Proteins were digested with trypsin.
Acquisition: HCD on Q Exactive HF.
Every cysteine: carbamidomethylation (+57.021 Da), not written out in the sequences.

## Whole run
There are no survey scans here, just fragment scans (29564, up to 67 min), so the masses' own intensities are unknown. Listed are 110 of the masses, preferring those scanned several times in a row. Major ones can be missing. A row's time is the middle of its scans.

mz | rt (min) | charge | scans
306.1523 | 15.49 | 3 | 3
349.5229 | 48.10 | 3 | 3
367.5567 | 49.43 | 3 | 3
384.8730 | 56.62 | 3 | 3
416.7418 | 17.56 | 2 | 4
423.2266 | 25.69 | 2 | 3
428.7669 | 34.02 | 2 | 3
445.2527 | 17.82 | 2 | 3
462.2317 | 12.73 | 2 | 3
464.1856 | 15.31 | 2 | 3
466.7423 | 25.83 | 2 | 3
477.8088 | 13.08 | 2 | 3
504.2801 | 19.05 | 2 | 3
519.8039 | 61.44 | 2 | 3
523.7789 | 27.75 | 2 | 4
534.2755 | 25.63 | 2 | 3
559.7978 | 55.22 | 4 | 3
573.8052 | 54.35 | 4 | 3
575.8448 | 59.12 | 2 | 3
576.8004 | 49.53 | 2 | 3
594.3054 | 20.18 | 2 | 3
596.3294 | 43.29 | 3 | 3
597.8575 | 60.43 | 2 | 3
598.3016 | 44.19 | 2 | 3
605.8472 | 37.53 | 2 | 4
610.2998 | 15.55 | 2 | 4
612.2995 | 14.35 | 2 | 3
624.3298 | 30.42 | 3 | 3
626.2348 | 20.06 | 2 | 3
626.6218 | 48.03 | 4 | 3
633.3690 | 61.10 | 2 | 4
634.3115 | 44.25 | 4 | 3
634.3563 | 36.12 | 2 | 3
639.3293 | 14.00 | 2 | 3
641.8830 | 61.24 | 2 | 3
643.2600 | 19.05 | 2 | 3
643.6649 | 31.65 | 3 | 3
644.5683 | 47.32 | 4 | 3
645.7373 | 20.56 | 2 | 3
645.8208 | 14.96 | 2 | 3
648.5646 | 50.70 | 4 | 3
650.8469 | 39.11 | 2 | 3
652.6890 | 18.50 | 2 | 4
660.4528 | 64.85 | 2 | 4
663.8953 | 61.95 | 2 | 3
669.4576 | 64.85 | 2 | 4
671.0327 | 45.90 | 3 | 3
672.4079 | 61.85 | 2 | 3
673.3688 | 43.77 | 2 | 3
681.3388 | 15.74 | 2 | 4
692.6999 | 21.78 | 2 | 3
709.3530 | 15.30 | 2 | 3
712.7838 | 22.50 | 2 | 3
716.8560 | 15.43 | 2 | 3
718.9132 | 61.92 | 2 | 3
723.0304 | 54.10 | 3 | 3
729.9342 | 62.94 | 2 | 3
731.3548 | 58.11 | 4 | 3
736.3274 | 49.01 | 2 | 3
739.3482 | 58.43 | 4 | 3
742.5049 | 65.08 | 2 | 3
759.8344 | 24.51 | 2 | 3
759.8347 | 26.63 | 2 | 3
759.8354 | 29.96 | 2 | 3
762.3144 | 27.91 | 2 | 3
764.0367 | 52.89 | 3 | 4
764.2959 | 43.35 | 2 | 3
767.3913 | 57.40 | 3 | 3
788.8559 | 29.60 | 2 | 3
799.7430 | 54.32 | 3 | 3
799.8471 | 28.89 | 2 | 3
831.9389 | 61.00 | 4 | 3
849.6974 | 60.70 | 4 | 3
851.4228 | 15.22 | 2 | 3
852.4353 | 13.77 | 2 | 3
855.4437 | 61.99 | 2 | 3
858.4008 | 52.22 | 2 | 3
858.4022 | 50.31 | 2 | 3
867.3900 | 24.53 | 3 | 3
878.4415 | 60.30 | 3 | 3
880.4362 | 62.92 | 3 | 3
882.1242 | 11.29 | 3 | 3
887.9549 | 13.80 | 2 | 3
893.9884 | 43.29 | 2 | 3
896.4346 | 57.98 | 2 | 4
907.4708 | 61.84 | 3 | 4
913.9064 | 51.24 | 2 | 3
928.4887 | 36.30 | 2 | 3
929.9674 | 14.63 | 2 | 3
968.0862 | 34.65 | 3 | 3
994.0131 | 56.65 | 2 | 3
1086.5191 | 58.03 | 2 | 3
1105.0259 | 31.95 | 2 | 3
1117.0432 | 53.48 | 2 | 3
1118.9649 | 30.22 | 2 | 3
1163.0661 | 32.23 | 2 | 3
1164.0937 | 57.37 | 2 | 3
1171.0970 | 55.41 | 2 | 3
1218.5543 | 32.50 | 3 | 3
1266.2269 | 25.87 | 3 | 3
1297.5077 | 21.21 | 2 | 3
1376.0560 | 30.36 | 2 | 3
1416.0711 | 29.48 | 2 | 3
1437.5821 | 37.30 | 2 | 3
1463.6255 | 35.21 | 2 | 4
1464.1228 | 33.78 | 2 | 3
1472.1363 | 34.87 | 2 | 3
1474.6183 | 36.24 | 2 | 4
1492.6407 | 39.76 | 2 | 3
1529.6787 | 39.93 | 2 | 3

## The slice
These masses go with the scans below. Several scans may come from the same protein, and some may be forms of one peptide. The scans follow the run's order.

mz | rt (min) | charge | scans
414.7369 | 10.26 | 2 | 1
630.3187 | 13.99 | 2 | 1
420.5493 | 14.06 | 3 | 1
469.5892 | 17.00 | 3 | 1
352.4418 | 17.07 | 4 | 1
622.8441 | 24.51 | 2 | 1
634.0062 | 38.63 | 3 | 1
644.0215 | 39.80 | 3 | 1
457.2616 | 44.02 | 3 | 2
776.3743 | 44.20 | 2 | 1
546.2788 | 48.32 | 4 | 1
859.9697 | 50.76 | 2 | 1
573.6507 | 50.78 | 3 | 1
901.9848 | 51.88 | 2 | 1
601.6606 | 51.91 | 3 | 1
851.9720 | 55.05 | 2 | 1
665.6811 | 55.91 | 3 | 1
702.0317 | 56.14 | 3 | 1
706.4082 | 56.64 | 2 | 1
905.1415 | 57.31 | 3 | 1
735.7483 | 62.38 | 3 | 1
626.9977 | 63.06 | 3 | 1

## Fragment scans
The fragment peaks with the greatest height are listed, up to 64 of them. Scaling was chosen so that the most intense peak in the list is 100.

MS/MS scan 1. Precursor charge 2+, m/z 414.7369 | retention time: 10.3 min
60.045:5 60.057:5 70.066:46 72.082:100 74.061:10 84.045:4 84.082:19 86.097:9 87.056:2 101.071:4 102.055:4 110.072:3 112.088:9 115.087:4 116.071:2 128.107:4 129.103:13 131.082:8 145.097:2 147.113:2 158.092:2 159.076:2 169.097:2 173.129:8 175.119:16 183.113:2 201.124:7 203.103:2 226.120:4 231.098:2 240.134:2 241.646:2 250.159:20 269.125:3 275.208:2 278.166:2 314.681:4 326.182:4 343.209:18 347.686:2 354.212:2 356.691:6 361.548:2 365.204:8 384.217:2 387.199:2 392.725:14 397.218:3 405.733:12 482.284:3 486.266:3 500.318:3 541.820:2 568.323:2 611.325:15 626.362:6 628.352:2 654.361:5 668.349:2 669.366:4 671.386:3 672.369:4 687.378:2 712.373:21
Putative peptide: VTERPAR
Est. probability: 0.98
Assigned peaks:
Imm-P: 70.066
Imm-V: 72.082
Imm-T: 74.061
Imm-E-H2O: 84.045
Imm-E: 102.055
Imm-R-NH3: 112.088
y1-NH3+: 158.092
PA internal: 169.097
a2+: 173.129
y1+: 175.119
b2-H2O+: 183.113
b2+: 201.124
TE-CO internal: 203.103
TE internal: 231.098
y4-NH3++: 241.646
y4++: 250.159
y5++: 314.681
y3-NH3+: 326.182
y3+: 343.209
y6-NH3++: 356.691
y6++: 365.204
TER internal: 387.199
p-H2O++: 405.733
y4-NH3+: 482.284
b4+: 486.266
y5-NH3+: 611.325
a6+: 626.362
y5+: 628.352
b6+: 654.361
y6-NH3+: 712.373

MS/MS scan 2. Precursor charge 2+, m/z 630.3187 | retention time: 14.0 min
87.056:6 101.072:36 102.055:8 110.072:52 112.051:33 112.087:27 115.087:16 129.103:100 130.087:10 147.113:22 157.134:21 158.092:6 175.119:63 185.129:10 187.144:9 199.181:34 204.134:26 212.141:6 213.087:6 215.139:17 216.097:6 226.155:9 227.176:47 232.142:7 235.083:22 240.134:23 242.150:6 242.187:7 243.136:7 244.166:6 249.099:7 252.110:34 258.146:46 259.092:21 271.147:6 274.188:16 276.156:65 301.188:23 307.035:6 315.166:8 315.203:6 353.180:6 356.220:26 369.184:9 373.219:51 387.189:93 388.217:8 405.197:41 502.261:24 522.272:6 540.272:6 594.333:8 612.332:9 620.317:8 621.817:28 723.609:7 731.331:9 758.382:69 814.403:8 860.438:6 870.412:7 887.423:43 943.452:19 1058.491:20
Putative peptide: ALSTRNDEPTR
Est. probability: 0.95
Assigned peaks:
Imm-N: 87.056
Imm-E: 102.055
Imm-R-NH3: 112.087
a2+: 157.134
y1-NH3+: 158.092
y1+: 175.119
b2+: 185.129
a3+: 244.166
y3+: 373.219
y4+: 502.261
y6+: 731.331
b7+: 758.382
b8+: 887.423
y9-NH3+: 1058.491

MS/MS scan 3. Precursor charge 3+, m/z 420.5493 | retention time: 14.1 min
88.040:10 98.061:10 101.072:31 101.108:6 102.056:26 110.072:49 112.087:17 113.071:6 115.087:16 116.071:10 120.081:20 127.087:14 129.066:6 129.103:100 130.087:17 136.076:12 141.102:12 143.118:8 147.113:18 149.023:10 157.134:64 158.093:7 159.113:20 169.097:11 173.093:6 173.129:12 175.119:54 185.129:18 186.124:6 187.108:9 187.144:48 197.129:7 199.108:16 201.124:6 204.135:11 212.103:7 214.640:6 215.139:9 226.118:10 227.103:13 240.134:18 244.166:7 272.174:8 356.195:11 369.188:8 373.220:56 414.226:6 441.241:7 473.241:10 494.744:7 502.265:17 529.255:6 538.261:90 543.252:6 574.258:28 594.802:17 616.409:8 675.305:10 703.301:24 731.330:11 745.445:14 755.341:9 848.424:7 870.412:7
The same neutral mass as scan 2, at another charge and at about the same time. The peaks in common include that scan's b2+, y1+, y3+, y4+ and y6+.
Putative peptide: ALSTRNDEPTR
Est. probability: 0.99
Assigned peaks:
Imm-D: 88.040
Imm-E: 102.056
Imm-R-NH3: 112.087
a2+: 157.134
y1-NH3+: 158.093
y1+: 175.119
b2+: 185.129
a3+: 244.166
y3-NH3+: 356.195
y3+: 373.220
y8++: 494.744
y4+: 502.265
y9-H2O++: 529.255
y9++: 538.261
y10++: 594.802
y6+: 731.330

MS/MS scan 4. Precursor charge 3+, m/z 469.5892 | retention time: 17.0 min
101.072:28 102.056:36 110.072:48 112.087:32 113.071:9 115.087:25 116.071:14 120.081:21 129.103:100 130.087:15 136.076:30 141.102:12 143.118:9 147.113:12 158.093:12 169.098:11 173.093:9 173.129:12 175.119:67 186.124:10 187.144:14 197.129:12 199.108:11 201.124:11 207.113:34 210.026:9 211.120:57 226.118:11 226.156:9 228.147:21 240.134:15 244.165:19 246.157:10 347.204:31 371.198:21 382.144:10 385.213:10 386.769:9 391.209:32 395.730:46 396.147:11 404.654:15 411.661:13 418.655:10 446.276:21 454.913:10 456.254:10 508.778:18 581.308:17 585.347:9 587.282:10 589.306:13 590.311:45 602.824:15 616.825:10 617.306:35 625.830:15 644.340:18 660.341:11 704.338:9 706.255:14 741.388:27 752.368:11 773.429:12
Putative peptide: ARYPESTRVTAR
Est. probability: 0.99
Assigned peaks:
Imm-E: 102.056
Imm-R-NH3: 112.087
Imm-Y: 136.076
y1-NH3+: 158.093
y1+: 175.119
b2-NH3+: 211.120
b2+: 228.147
y2+: 246.157
y3+: 347.204
b3+: 391.209
y7++: 395.730
y4+: 446.276
y9++: 508.778
b10++: 581.308
y5-NH3+: 585.347
a5+: 589.306
y10++: 590.311
b11++: 616.825
b5+: 617.306
b6+: 704.338
y7-NH3+: 773.429

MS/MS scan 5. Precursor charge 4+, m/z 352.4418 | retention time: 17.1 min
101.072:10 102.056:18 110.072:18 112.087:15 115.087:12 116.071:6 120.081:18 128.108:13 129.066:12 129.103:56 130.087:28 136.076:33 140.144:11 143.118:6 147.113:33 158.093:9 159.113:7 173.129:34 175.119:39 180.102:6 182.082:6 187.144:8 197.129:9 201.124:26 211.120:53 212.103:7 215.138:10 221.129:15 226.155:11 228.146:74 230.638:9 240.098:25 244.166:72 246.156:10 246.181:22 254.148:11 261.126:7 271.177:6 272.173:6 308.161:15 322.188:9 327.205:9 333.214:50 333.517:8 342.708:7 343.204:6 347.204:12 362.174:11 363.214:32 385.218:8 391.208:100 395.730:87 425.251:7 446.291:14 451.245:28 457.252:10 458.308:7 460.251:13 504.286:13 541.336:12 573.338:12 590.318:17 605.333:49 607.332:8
Same neutral mass as scan 4, at another charge and at about the same time. The peaks in common include that scan's b2+, b3+, y1+, y2+, y3+, y7++ and y10++.
Putative peptide: ARYPESTRVTAR
Est. probability: 0.99
Assigned peaks:
Imm-E: 102.056
Imm-R-NH3: 112.087
Imm-Y: 136.076
y1-NH3+: 158.093
y1+: 175.119
b2-NH3+: 211.120
b2+: 228.146
y2+: 246.156
y3+: 347.204
a3+: 363.214
b3+: 391.208
y7++: 395.730
y8-H2O++: 451.245
y8++: 460.251
y10++: 590.318

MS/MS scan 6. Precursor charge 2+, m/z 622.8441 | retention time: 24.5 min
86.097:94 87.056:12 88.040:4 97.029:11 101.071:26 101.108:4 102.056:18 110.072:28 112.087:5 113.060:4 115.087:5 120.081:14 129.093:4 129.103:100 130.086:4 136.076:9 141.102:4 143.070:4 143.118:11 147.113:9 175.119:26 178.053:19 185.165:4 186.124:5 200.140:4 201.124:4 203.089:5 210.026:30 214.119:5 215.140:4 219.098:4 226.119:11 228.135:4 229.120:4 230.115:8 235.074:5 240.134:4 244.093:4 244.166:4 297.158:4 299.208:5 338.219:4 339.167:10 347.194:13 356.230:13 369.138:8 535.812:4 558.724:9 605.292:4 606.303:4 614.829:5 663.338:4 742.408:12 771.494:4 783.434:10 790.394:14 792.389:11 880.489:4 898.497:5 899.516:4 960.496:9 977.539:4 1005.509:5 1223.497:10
Putative peptide: GVKAVSADGLKAE
Est. probability: 0.90
Assigned peaks:
Imm-L/I: 86.097
Imm-D: 88.040
Imm-K: 101.108
Imm-E: 102.056
a2+: 129.103
y2+: 219.098
ADG internal: 244.093
VKA internal: 299.208
b4-H2O+: 338.219
y3+: 347.194
b4+: 356.230
y8+: 790.394
b10-H2O+: 880.489
b10+: 898.497
y10+: 960.496

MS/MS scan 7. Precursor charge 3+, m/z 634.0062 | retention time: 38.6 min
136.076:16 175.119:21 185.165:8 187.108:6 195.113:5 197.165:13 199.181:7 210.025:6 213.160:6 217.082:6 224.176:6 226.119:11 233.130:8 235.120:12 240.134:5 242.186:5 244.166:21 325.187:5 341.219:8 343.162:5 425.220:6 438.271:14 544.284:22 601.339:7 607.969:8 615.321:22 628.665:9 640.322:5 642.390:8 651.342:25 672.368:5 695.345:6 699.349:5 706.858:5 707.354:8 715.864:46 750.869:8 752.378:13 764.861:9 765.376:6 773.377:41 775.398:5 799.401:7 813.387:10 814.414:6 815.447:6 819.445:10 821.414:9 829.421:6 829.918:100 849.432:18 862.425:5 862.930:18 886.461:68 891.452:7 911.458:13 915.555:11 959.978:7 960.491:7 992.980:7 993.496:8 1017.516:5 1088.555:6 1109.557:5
Putative peptide: KLLDEGRAGENCGVLLR
Est. probability: 0.99
Assigned peaks:
y1+: 175.119
VL-CO internal: 185.165
VL internal: 213.160
b2-H2O+: 224.176
b2+: 242.186
y12++: 651.342
y13-H2O++: 706.858
y13-NH3++: 707.354
y13++: 715.864
y14-NH3++: 764.861
y14++: 773.377
y15++: 829.918
y16++: 886.461
y8+: 960.491
y9+: 1017.516
y10+: 1088.555

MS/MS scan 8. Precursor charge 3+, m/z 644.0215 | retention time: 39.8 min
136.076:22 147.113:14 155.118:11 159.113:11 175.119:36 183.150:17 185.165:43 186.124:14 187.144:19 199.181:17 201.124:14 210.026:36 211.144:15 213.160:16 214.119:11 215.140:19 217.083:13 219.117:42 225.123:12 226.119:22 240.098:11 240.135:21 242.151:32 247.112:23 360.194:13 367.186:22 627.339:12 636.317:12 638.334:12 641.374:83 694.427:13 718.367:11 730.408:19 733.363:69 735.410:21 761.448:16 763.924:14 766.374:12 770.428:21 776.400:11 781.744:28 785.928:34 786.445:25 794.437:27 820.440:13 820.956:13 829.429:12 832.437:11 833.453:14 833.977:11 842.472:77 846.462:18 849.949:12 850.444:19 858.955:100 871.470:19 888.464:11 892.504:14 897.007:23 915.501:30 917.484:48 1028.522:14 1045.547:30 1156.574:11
Putative peptide: VIEQTVREKLPEGFQR as its M+1 isotope
Est. probability: 0.99
Assigned peaks:
y1+: 175.119
a2+: 185.165
b2+: 213.160
y6++: 367.186
y5+: 636.317
y12++: 730.408
y6+: 733.363
y13-NH3++: 785.928
y13++: 794.437
y7-NH3+: 829.429
y14-H2O++: 849.949
y14-NH3++: 850.444
y14++: 858.955
y15++: 915.501

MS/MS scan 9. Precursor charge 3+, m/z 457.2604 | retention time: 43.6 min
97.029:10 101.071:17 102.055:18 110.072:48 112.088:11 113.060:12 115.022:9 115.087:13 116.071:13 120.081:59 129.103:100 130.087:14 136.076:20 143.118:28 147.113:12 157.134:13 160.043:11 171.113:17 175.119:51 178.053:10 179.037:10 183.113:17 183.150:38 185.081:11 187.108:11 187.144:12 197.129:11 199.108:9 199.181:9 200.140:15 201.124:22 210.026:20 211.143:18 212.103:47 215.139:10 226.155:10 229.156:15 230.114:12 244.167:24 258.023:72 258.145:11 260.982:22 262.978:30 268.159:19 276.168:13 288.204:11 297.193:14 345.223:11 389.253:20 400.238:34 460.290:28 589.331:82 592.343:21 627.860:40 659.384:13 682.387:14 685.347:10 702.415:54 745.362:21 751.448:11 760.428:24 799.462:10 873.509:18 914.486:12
Putative peptide: GLPTQLTDQLKR
Est. probability: 0.90
Assigned peaks:
Imm-Q: 101.071
Imm-R-NH3: 112.088
a2+: 143.118
b2+: 171.113
y1+: 175.119
y3-NH3++: 200.140
b11-H2O++: 589.331
b6-H2O+: 592.343
y5+: 659.384
y6+: 760.428
y7+: 873.509

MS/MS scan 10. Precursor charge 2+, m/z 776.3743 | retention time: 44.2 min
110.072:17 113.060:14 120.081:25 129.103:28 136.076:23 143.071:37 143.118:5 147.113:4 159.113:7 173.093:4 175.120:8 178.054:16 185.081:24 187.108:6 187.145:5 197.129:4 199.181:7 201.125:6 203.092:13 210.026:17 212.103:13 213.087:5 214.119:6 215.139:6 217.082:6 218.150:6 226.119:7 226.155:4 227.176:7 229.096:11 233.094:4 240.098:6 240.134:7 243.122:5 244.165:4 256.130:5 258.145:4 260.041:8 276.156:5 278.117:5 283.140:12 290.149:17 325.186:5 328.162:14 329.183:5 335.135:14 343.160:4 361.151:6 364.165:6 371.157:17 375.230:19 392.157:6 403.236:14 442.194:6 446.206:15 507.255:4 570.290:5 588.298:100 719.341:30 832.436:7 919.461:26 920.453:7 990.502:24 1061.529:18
Putative peptide: VGGNYAASLMP[+15.9949]GAEAK
Est. probability: 0.90
Close rivals: VGGNYAASLM[+15.9949]PGAEAK (0.05)
Localization is not certain.
Assigned peaks, taking the likeliest candidate:
a2+: 129.103
Imm-Y: 136.076
y1+: 147.113
y2-NH3+: 201.125
b3+: 214.119
y2+: 218.150
b4+: 328.162
y3-H2O+: 329.183
GNY internal: 335.135
P[+15.9949]GAE internal: 371.157
GGNY internal: 392.157
P[+15.9949]GAEA internal: 442.194
y6-H2O+: 570.290
y6+: 588.298
y7+: 719.341
y8+: 832.436
y9+: 919.461
y10+: 990.502
y11+: 1061.529

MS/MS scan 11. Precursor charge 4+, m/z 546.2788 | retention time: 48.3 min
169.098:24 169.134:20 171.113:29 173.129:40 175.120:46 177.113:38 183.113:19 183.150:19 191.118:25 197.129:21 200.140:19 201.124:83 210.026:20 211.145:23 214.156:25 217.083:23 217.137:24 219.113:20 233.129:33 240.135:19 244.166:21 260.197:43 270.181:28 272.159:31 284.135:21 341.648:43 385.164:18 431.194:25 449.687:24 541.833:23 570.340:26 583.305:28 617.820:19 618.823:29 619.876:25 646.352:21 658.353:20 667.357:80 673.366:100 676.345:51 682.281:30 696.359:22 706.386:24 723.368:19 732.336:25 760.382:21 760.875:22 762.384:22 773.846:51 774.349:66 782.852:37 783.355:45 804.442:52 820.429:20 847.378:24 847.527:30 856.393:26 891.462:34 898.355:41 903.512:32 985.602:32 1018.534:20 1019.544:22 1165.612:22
Putative peptide: HRSADDSELSVHETFPLLK as its M+1 isotope
Est. probability: 0.80
Close rivals: another sequence or form (0.20)
Assigned peaks:
y2+: 260.197
b5++: 284.135
b6++: 341.648
b7++: 385.164
b8++: 449.687
b6+: 682.281
b13++: 732.336
b14-H2O++: 773.846
b14-NH3++: 774.349
b14++: 782.852
b14++ isotope: 783.355
b15-H2O++: 847.378
b15++: 856.393
b8+: 898.355

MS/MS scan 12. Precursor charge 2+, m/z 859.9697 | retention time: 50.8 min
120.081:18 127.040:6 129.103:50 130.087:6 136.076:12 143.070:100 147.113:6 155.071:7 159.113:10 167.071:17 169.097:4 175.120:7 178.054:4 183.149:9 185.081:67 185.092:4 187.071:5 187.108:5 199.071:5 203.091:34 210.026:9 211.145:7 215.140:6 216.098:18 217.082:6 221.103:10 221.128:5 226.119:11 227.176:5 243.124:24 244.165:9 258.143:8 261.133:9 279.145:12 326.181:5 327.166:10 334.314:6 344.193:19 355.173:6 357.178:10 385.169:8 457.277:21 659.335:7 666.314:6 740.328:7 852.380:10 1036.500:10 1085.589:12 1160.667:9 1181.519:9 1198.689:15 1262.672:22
Putative peptide: TNKIILALEAEQM[+15.9949]TK
Est. probability: 0.90
Assigned peaks:
y1-H2O+: 129.103
y1-NH3+: 130.087
y1+: 147.113
b2-NH3+: 199.071
b2+: 216.098
b3-H2O+: 326.181
b3-NH3+: 327.166
b3+: 344.193
b4+: 457.277
y6-CH4SO+: 659.335
y7+: 852.380
y9+: 1036.500
y10-CH4SO+: 1085.589
y11+: 1262.672

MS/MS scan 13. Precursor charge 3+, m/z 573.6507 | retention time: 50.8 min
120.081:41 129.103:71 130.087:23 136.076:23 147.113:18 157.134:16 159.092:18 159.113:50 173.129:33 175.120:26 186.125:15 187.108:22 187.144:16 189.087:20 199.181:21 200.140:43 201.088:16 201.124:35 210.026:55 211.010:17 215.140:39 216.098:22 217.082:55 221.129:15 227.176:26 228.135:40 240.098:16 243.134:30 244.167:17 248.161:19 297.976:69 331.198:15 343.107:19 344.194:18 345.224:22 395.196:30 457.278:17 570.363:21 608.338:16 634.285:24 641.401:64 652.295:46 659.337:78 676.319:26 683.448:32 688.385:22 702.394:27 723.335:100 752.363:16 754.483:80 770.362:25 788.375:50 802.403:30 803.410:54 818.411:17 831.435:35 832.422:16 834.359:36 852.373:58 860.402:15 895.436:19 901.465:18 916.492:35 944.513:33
Same neutral mass as scan 12, in a different charge state and at about the same time. The peaks in common include that scan's b2+, b3+, b4+, y1+ and y7+.
Putative peptide: TNKIILALEAEQM[+15.9949]TK
Est. probability: 0.99
Assigned peaks:
y1-H2O+: 129.103
y1-NH3+: 130.087
y1+: 147.113
b2+: 216.098
y2+: 248.161
y3-CH4SO+: 331.198
b3+: 344.194
y3+: 395.196
b4+: 457.278
b5+: 570.363
y5-H2O+: 634.285
y5+: 652.295
y6-CH4SO+: 659.337
b6+: 683.448
y12++: 688.385
y6+: 723.335
b7+: 754.483
y7-CH4SO+: 788.375
y7+: 852.373
y8-CH4SO+: 901.465

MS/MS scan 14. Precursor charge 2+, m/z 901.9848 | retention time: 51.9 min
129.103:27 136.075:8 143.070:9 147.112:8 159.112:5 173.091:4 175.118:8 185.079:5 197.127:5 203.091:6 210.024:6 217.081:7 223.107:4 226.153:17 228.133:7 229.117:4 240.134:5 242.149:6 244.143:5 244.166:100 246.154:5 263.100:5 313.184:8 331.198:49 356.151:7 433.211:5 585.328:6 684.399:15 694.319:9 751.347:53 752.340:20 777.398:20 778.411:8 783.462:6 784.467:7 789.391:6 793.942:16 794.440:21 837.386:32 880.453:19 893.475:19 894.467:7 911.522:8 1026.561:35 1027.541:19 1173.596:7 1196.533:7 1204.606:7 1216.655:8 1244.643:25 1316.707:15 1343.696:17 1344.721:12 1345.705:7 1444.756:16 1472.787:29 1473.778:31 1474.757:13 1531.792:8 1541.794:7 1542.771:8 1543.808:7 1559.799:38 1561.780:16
Putative peptide: TDRLVVVQDFAVESPK
Est. probability: 0.99
Assigned peaks:
y1-H2O+: 129.103
y1+: 147.112
b2+: 217.081
y2-H2O+: 226.153
VQ internal: 228.133
VE internal: 229.117
y2+: 244.166
DF internal: 263.100
y3-H2O+: 313.184
y3+: 331.198
b3-NH3+: 356.151
b5+: 585.328
b6+: 684.399
b7+: 783.462
y14++: 793.942
y14++ isotope: 794.440
p-NH3++: 893.475
b8+: 911.522
b9+: 1026.561
a11+: 1216.655
b11+: 1244.643
b13+: 1472.787
b13+ isotope: 1473.778
b14-H2O+: 1541.794
b14-NH3+: 1542.771
b14+: 1559.799

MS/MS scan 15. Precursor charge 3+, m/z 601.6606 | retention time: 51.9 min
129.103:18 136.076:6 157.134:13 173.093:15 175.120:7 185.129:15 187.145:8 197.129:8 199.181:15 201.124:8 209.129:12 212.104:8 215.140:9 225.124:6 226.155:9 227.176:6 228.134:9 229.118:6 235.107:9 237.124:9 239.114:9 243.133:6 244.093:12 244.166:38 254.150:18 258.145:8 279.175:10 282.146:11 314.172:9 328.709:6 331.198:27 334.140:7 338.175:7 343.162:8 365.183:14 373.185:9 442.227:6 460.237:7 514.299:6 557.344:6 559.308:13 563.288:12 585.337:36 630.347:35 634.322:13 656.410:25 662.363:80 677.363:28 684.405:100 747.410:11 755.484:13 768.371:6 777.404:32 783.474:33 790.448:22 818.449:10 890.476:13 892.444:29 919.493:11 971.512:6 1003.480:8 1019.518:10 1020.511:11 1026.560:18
The same neutral mass as scan 14, at another charge and at about the same time. Recurring here: that scan's b5+, b6+, b7+, b9+, y2+ and y3+.
Putative peptide: TDRLVVVQDFAVESPK
Est. probability: 0.99
Assigned peaks:
y1-H2O+: 129.103
VE-CO internal: 201.124
y2-H2O+: 226.155
VQ internal: 228.134
VE internal: 229.118
QD internal: 244.093
y2+: 244.166
y3-NH3+: 314.172
y3+: 331.198
DFA internal: 334.140
VQD internal: 343.162
b3+: 373.185
y4-H2O+: 442.227
y4+: 460.237
a5+: 557.344
y5+: 559.308
b5+: 585.337
y6+: 630.347
a6+: 656.410
b6+: 684.405
a7+: 755.484
b7+: 783.474
y8+: 892.444
y9-NH3+: 1003.480
y9+: 1020.511
b9+: 1026.560

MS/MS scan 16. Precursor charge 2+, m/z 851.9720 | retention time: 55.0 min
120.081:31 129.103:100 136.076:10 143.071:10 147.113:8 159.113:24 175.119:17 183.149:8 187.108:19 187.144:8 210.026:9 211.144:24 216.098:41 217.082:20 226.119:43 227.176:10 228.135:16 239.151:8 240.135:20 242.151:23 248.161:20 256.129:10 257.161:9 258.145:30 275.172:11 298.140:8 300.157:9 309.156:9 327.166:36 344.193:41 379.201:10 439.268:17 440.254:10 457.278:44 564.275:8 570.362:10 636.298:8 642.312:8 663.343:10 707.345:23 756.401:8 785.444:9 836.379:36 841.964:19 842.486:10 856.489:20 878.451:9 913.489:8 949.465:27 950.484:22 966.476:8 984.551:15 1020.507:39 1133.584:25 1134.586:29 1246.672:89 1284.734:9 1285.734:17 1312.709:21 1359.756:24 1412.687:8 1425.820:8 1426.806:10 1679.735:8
Against scan 12, this peptide measures about 16.00 Da lighter. Shared peaks include that scan's b2+, b3+, b4+ and y1+. Shifted by that mass: that scan's y7+ to 836.379, y9+ to 1020.507, y11+ to 1246.672.
Putative peptide: TNKIILALEAEQMTK
Est. probability: 0.99
Assigned peaks:
y1-H2O+: 129.103
y1+: 147.113
b2+: 216.098
II internal: 227.176
y2+: 248.161
b3-NH3+: 327.166
b3+: 344.193
y3+: 379.201
b4-H2O+: 439.268
b4-NH3+: 440.254
b4+: 457.278
b5+: 570.362
y5+: 636.298
y6+: 707.345
y7+: 836.379
y8+: 949.465
y9+: 1020.507
y10+: 1133.584
y10+ isotope: 1134.586
y11+: 1246.672
y12+: 1359.756

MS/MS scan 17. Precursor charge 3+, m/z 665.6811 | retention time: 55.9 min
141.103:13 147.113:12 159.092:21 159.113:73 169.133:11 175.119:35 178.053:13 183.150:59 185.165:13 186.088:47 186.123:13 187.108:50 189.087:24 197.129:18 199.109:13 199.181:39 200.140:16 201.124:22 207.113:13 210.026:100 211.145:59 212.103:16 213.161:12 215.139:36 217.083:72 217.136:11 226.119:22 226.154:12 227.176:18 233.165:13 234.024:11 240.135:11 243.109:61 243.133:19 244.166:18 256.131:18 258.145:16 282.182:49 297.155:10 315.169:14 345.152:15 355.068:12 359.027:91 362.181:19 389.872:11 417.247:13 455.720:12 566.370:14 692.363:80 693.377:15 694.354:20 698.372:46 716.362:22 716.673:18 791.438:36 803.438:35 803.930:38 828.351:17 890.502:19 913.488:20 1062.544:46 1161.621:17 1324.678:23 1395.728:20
Putative peptide: GQGFPIAYVGDVVGTGSSRK
Est. probability: 0.99
Assigned peaks:
y1+: 147.113
b2+: 186.088
VGT-H2O internal: 240.135
b3+: 243.109
VGT internal: 258.145
PIA internal: 282.182
VGTG internal: 315.169
y7+: 692.363
y14++: 698.372
y8+: 791.438
y16++: 803.438
y9+: 890.502
y11+: 1062.544
y12+: 1161.621
y13+: 1324.678
y14+: 1395.728

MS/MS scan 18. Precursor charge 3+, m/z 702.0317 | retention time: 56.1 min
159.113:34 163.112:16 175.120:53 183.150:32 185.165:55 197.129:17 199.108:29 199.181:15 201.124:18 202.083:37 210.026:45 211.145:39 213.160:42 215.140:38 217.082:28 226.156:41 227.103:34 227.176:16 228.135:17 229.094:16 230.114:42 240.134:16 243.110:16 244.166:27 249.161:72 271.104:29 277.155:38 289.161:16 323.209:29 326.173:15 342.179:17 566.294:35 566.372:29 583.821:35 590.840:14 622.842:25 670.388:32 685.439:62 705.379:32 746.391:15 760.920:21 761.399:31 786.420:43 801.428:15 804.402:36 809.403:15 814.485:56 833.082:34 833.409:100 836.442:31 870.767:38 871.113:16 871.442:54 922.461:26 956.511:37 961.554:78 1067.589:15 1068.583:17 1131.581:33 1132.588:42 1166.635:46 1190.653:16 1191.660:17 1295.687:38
Putative peptide: GGQNNLLYLPLDKM[+15.9949]IEGGR
Est. probability: 0.90
Assigned peaks:
y1+: 175.120
b3+: 243.110
y3+: 289.161
y10++: 566.294
y11-CH4SO++: 590.840
y11++: 622.842
b13-NH3++: 705.379
y13++: 760.920
y10-CH4SO+: 1067.589
y10-CH4SO+ isotope: 1068.583
y10+: 1131.581
y10+ isotope: 1132.588
b11-NH3+: 1166.635

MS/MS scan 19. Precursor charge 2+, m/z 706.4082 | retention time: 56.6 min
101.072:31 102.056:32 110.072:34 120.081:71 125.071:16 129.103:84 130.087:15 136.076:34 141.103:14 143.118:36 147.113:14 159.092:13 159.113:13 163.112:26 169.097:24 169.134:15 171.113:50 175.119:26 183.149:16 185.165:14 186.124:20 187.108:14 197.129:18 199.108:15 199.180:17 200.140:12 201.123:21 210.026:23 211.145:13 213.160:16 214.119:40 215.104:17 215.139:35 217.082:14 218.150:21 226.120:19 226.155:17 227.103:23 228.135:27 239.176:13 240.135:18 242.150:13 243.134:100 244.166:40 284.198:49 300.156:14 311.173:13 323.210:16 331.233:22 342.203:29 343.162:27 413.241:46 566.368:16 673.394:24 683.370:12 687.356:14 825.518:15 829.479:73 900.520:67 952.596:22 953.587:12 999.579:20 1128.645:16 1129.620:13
Putative peptide: AVLEVAGVQ[+0.9840]NVLAK
Est. probability: 0.55
Close rivals: AVLEVAGVQN[+0.9840]VLAK (0.40)
Localization is not certain.
Assigned peaks, taking the likeliest candidate:
Imm-E: 102.056
y1-H2O+: 129.103
y1-NH3+: 130.087
a2+: 143.118
y1+: 147.113
b2+: 171.113
y2-H2O+: 200.140
y2-NH3+: 201.123
y2+: 218.150
VAG internal: 228.135
b3+: 284.198
EVA internal: 300.156
y3+: 331.233
VLE internal: 342.203
VQ[+0.9840]N internal: 343.162
b4+: 413.241
y6+: 673.394
y8+: 829.479
y9+: 900.520
y10+: 999.579

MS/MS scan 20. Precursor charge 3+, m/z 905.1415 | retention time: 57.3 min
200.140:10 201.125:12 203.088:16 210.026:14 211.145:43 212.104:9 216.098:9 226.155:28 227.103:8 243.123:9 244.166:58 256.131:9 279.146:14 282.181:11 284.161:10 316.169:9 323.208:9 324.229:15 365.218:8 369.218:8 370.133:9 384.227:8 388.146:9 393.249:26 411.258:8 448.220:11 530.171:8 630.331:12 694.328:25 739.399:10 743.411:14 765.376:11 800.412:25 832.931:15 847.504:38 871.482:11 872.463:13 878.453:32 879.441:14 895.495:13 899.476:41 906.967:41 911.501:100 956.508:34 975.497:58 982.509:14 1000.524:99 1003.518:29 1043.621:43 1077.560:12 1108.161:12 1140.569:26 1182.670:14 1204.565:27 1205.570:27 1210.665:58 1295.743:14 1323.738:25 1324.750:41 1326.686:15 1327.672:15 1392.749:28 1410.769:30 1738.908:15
Putative peptide: MAIVDRNVTPLLSVNDPSLMVGM[+15.9949]PK
Est. probability: 0.85
Close rivals: MAIVDRNVTPLLSVNDPSLM[+15.9949]VGMPK (0.15)
Localization is not certain.
Assigned peaks, taking the likeliest candidate:
b2+: 203.088
y4-NH3++: 216.098
y2-H2O+: 226.155
y2+: 244.166
b3+: 316.169
PLL internal: 324.229
y4-CH4SO+: 384.227
VTPL internal: 411.258
y4+: 448.220
b7+: 800.412
a8+: 871.482
y8+: 878.453
b8+: 899.476
y9-CH4SO+: 911.501
y9+: 975.497
b9-H2O+: 982.509
b9+: 1000.524
y11-CH4SO+: 1140.569
a11+: 1182.670
y11+: 1204.565
y11+ isotope: 1205.570
b11+: 1210.665
a12+: 1295.743
b12+: 1323.738
b12+ isotope: 1324.750
b13-H2O+: 1392.749
b13+: 1410.769
b16+: 1738.908

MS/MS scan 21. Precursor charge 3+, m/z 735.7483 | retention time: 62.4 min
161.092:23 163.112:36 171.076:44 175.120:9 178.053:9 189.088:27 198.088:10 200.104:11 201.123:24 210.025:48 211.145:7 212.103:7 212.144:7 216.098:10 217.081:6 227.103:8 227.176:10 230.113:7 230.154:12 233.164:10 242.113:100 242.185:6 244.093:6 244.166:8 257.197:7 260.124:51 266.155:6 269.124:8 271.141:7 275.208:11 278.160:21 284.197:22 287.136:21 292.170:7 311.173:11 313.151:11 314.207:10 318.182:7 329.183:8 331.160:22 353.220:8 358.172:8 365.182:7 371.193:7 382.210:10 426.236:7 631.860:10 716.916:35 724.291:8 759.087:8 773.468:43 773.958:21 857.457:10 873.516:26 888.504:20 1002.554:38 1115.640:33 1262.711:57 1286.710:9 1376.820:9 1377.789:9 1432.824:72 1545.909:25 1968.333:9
Putative peptide: TSAAQSLIGLFLNDQELKKK as its M+1 isotope
Est. probability: 0.98
Assigned peaks:
a2+: 161.092
b2-H2O+: 171.076
b2+: 189.088
QS-H2O internal: 198.088
AQ internal: 200.104
SL internal: 201.123
SAA-H2O internal: 212.103
QS internal: 216.098
LI internal: 227.176
SAA internal: 230.113
b3-H2O+: 242.113
LK internal: 242.185
DQ internal: 244.093
y2-H2O+: 257.197
b3+: 260.124
AQS-H2O internal: 269.124
AAQ internal: 271.141
y2+: 275.208
LIG internal: 284.197
AQS internal: 287.136
QSL-H2O internal: 311.173
b4-H2O+: 313.151
SLI internal: 314.207
GLF internal: 318.182
QSL internal: 329.183
b4+: 331.160
SAAQ internal: 358.172
QEL internal: 371.193
y10++: 631.860
y12++: 716.916
y13++: 773.468
y15++: 873.516
y7+: 888.504
y8+: 1002.554
y9+: 1115.640
y10+: 1262.711
y12+: 1432.824
y13+: 1545.909

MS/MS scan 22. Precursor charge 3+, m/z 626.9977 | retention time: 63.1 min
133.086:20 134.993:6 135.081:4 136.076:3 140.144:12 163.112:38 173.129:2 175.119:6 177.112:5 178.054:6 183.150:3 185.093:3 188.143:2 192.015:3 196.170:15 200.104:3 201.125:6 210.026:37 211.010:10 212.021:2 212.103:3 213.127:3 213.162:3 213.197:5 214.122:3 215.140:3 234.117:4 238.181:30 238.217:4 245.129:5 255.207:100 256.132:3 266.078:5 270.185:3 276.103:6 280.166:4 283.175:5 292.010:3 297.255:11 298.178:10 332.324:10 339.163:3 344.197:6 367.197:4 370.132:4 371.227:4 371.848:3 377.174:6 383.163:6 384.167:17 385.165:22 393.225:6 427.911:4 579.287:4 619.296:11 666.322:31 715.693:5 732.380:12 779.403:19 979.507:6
Putative peptide: M[+15.9949]QPFVIAPSILSADFAR
Est. probability: 0.99
Assigned peaks:
y1+: 175.119
b2-CH4SO+: 212.103
b2+: 276.103
y3+: 393.225
y5+: 579.287
b5+: 619.296
y6+: 666.322
b6+: 732.380
y7+: 779.403
y9+: 979.507

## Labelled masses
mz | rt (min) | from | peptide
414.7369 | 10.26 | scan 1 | VTERPAR
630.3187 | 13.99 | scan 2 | ALSTRNDEPTR
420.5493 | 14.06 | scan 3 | ALSTRNDEPTR
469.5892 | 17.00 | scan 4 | ARYPESTRVTAR
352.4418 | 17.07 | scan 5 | ARYPESTRVTAR
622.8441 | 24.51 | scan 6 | GVKAVSADGLKAE
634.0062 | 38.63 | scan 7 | KLLDEGRAGENCGVLLR
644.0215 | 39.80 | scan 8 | VIEQTVREKLPEGFQR as its M+1 isotope
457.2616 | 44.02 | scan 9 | GLPTQLTDQLKR
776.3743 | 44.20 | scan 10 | VGGNYAASLMP[+15.9949]GAEAK (site uncertain)
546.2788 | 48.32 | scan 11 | HRSADDSELSVHETFPLLK as its M+1 isotope (uncertain)
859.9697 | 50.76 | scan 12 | TNKIILALEAEQM[+15.9949]TK
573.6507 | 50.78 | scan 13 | TNKIILALEAEQM[+15.9949]TK
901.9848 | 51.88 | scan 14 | TDRLVVVQDFAVESPK
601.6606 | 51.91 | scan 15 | TDRLVVVQDFAVESPK
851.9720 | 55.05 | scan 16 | TNKIILALEAEQMTK
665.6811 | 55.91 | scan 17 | GQGFPIAYVGDVVGTGSSRK
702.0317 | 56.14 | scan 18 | GGQNNLLYLPLDKM[+15.9949]IEGGR
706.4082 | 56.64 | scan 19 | AVLEVAGVQ[+0.9840]NVLAK (site uncertain)
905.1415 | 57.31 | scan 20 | MAIVDRNVTPLLSVNDPSLMVGM[+15.9949]PK (site uncertain)
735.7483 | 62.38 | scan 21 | TSAAQSLIGLFLNDQELKKK as its M+1 isotope
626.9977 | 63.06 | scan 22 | M[+15.9949]QPFVIAPSILSADFAR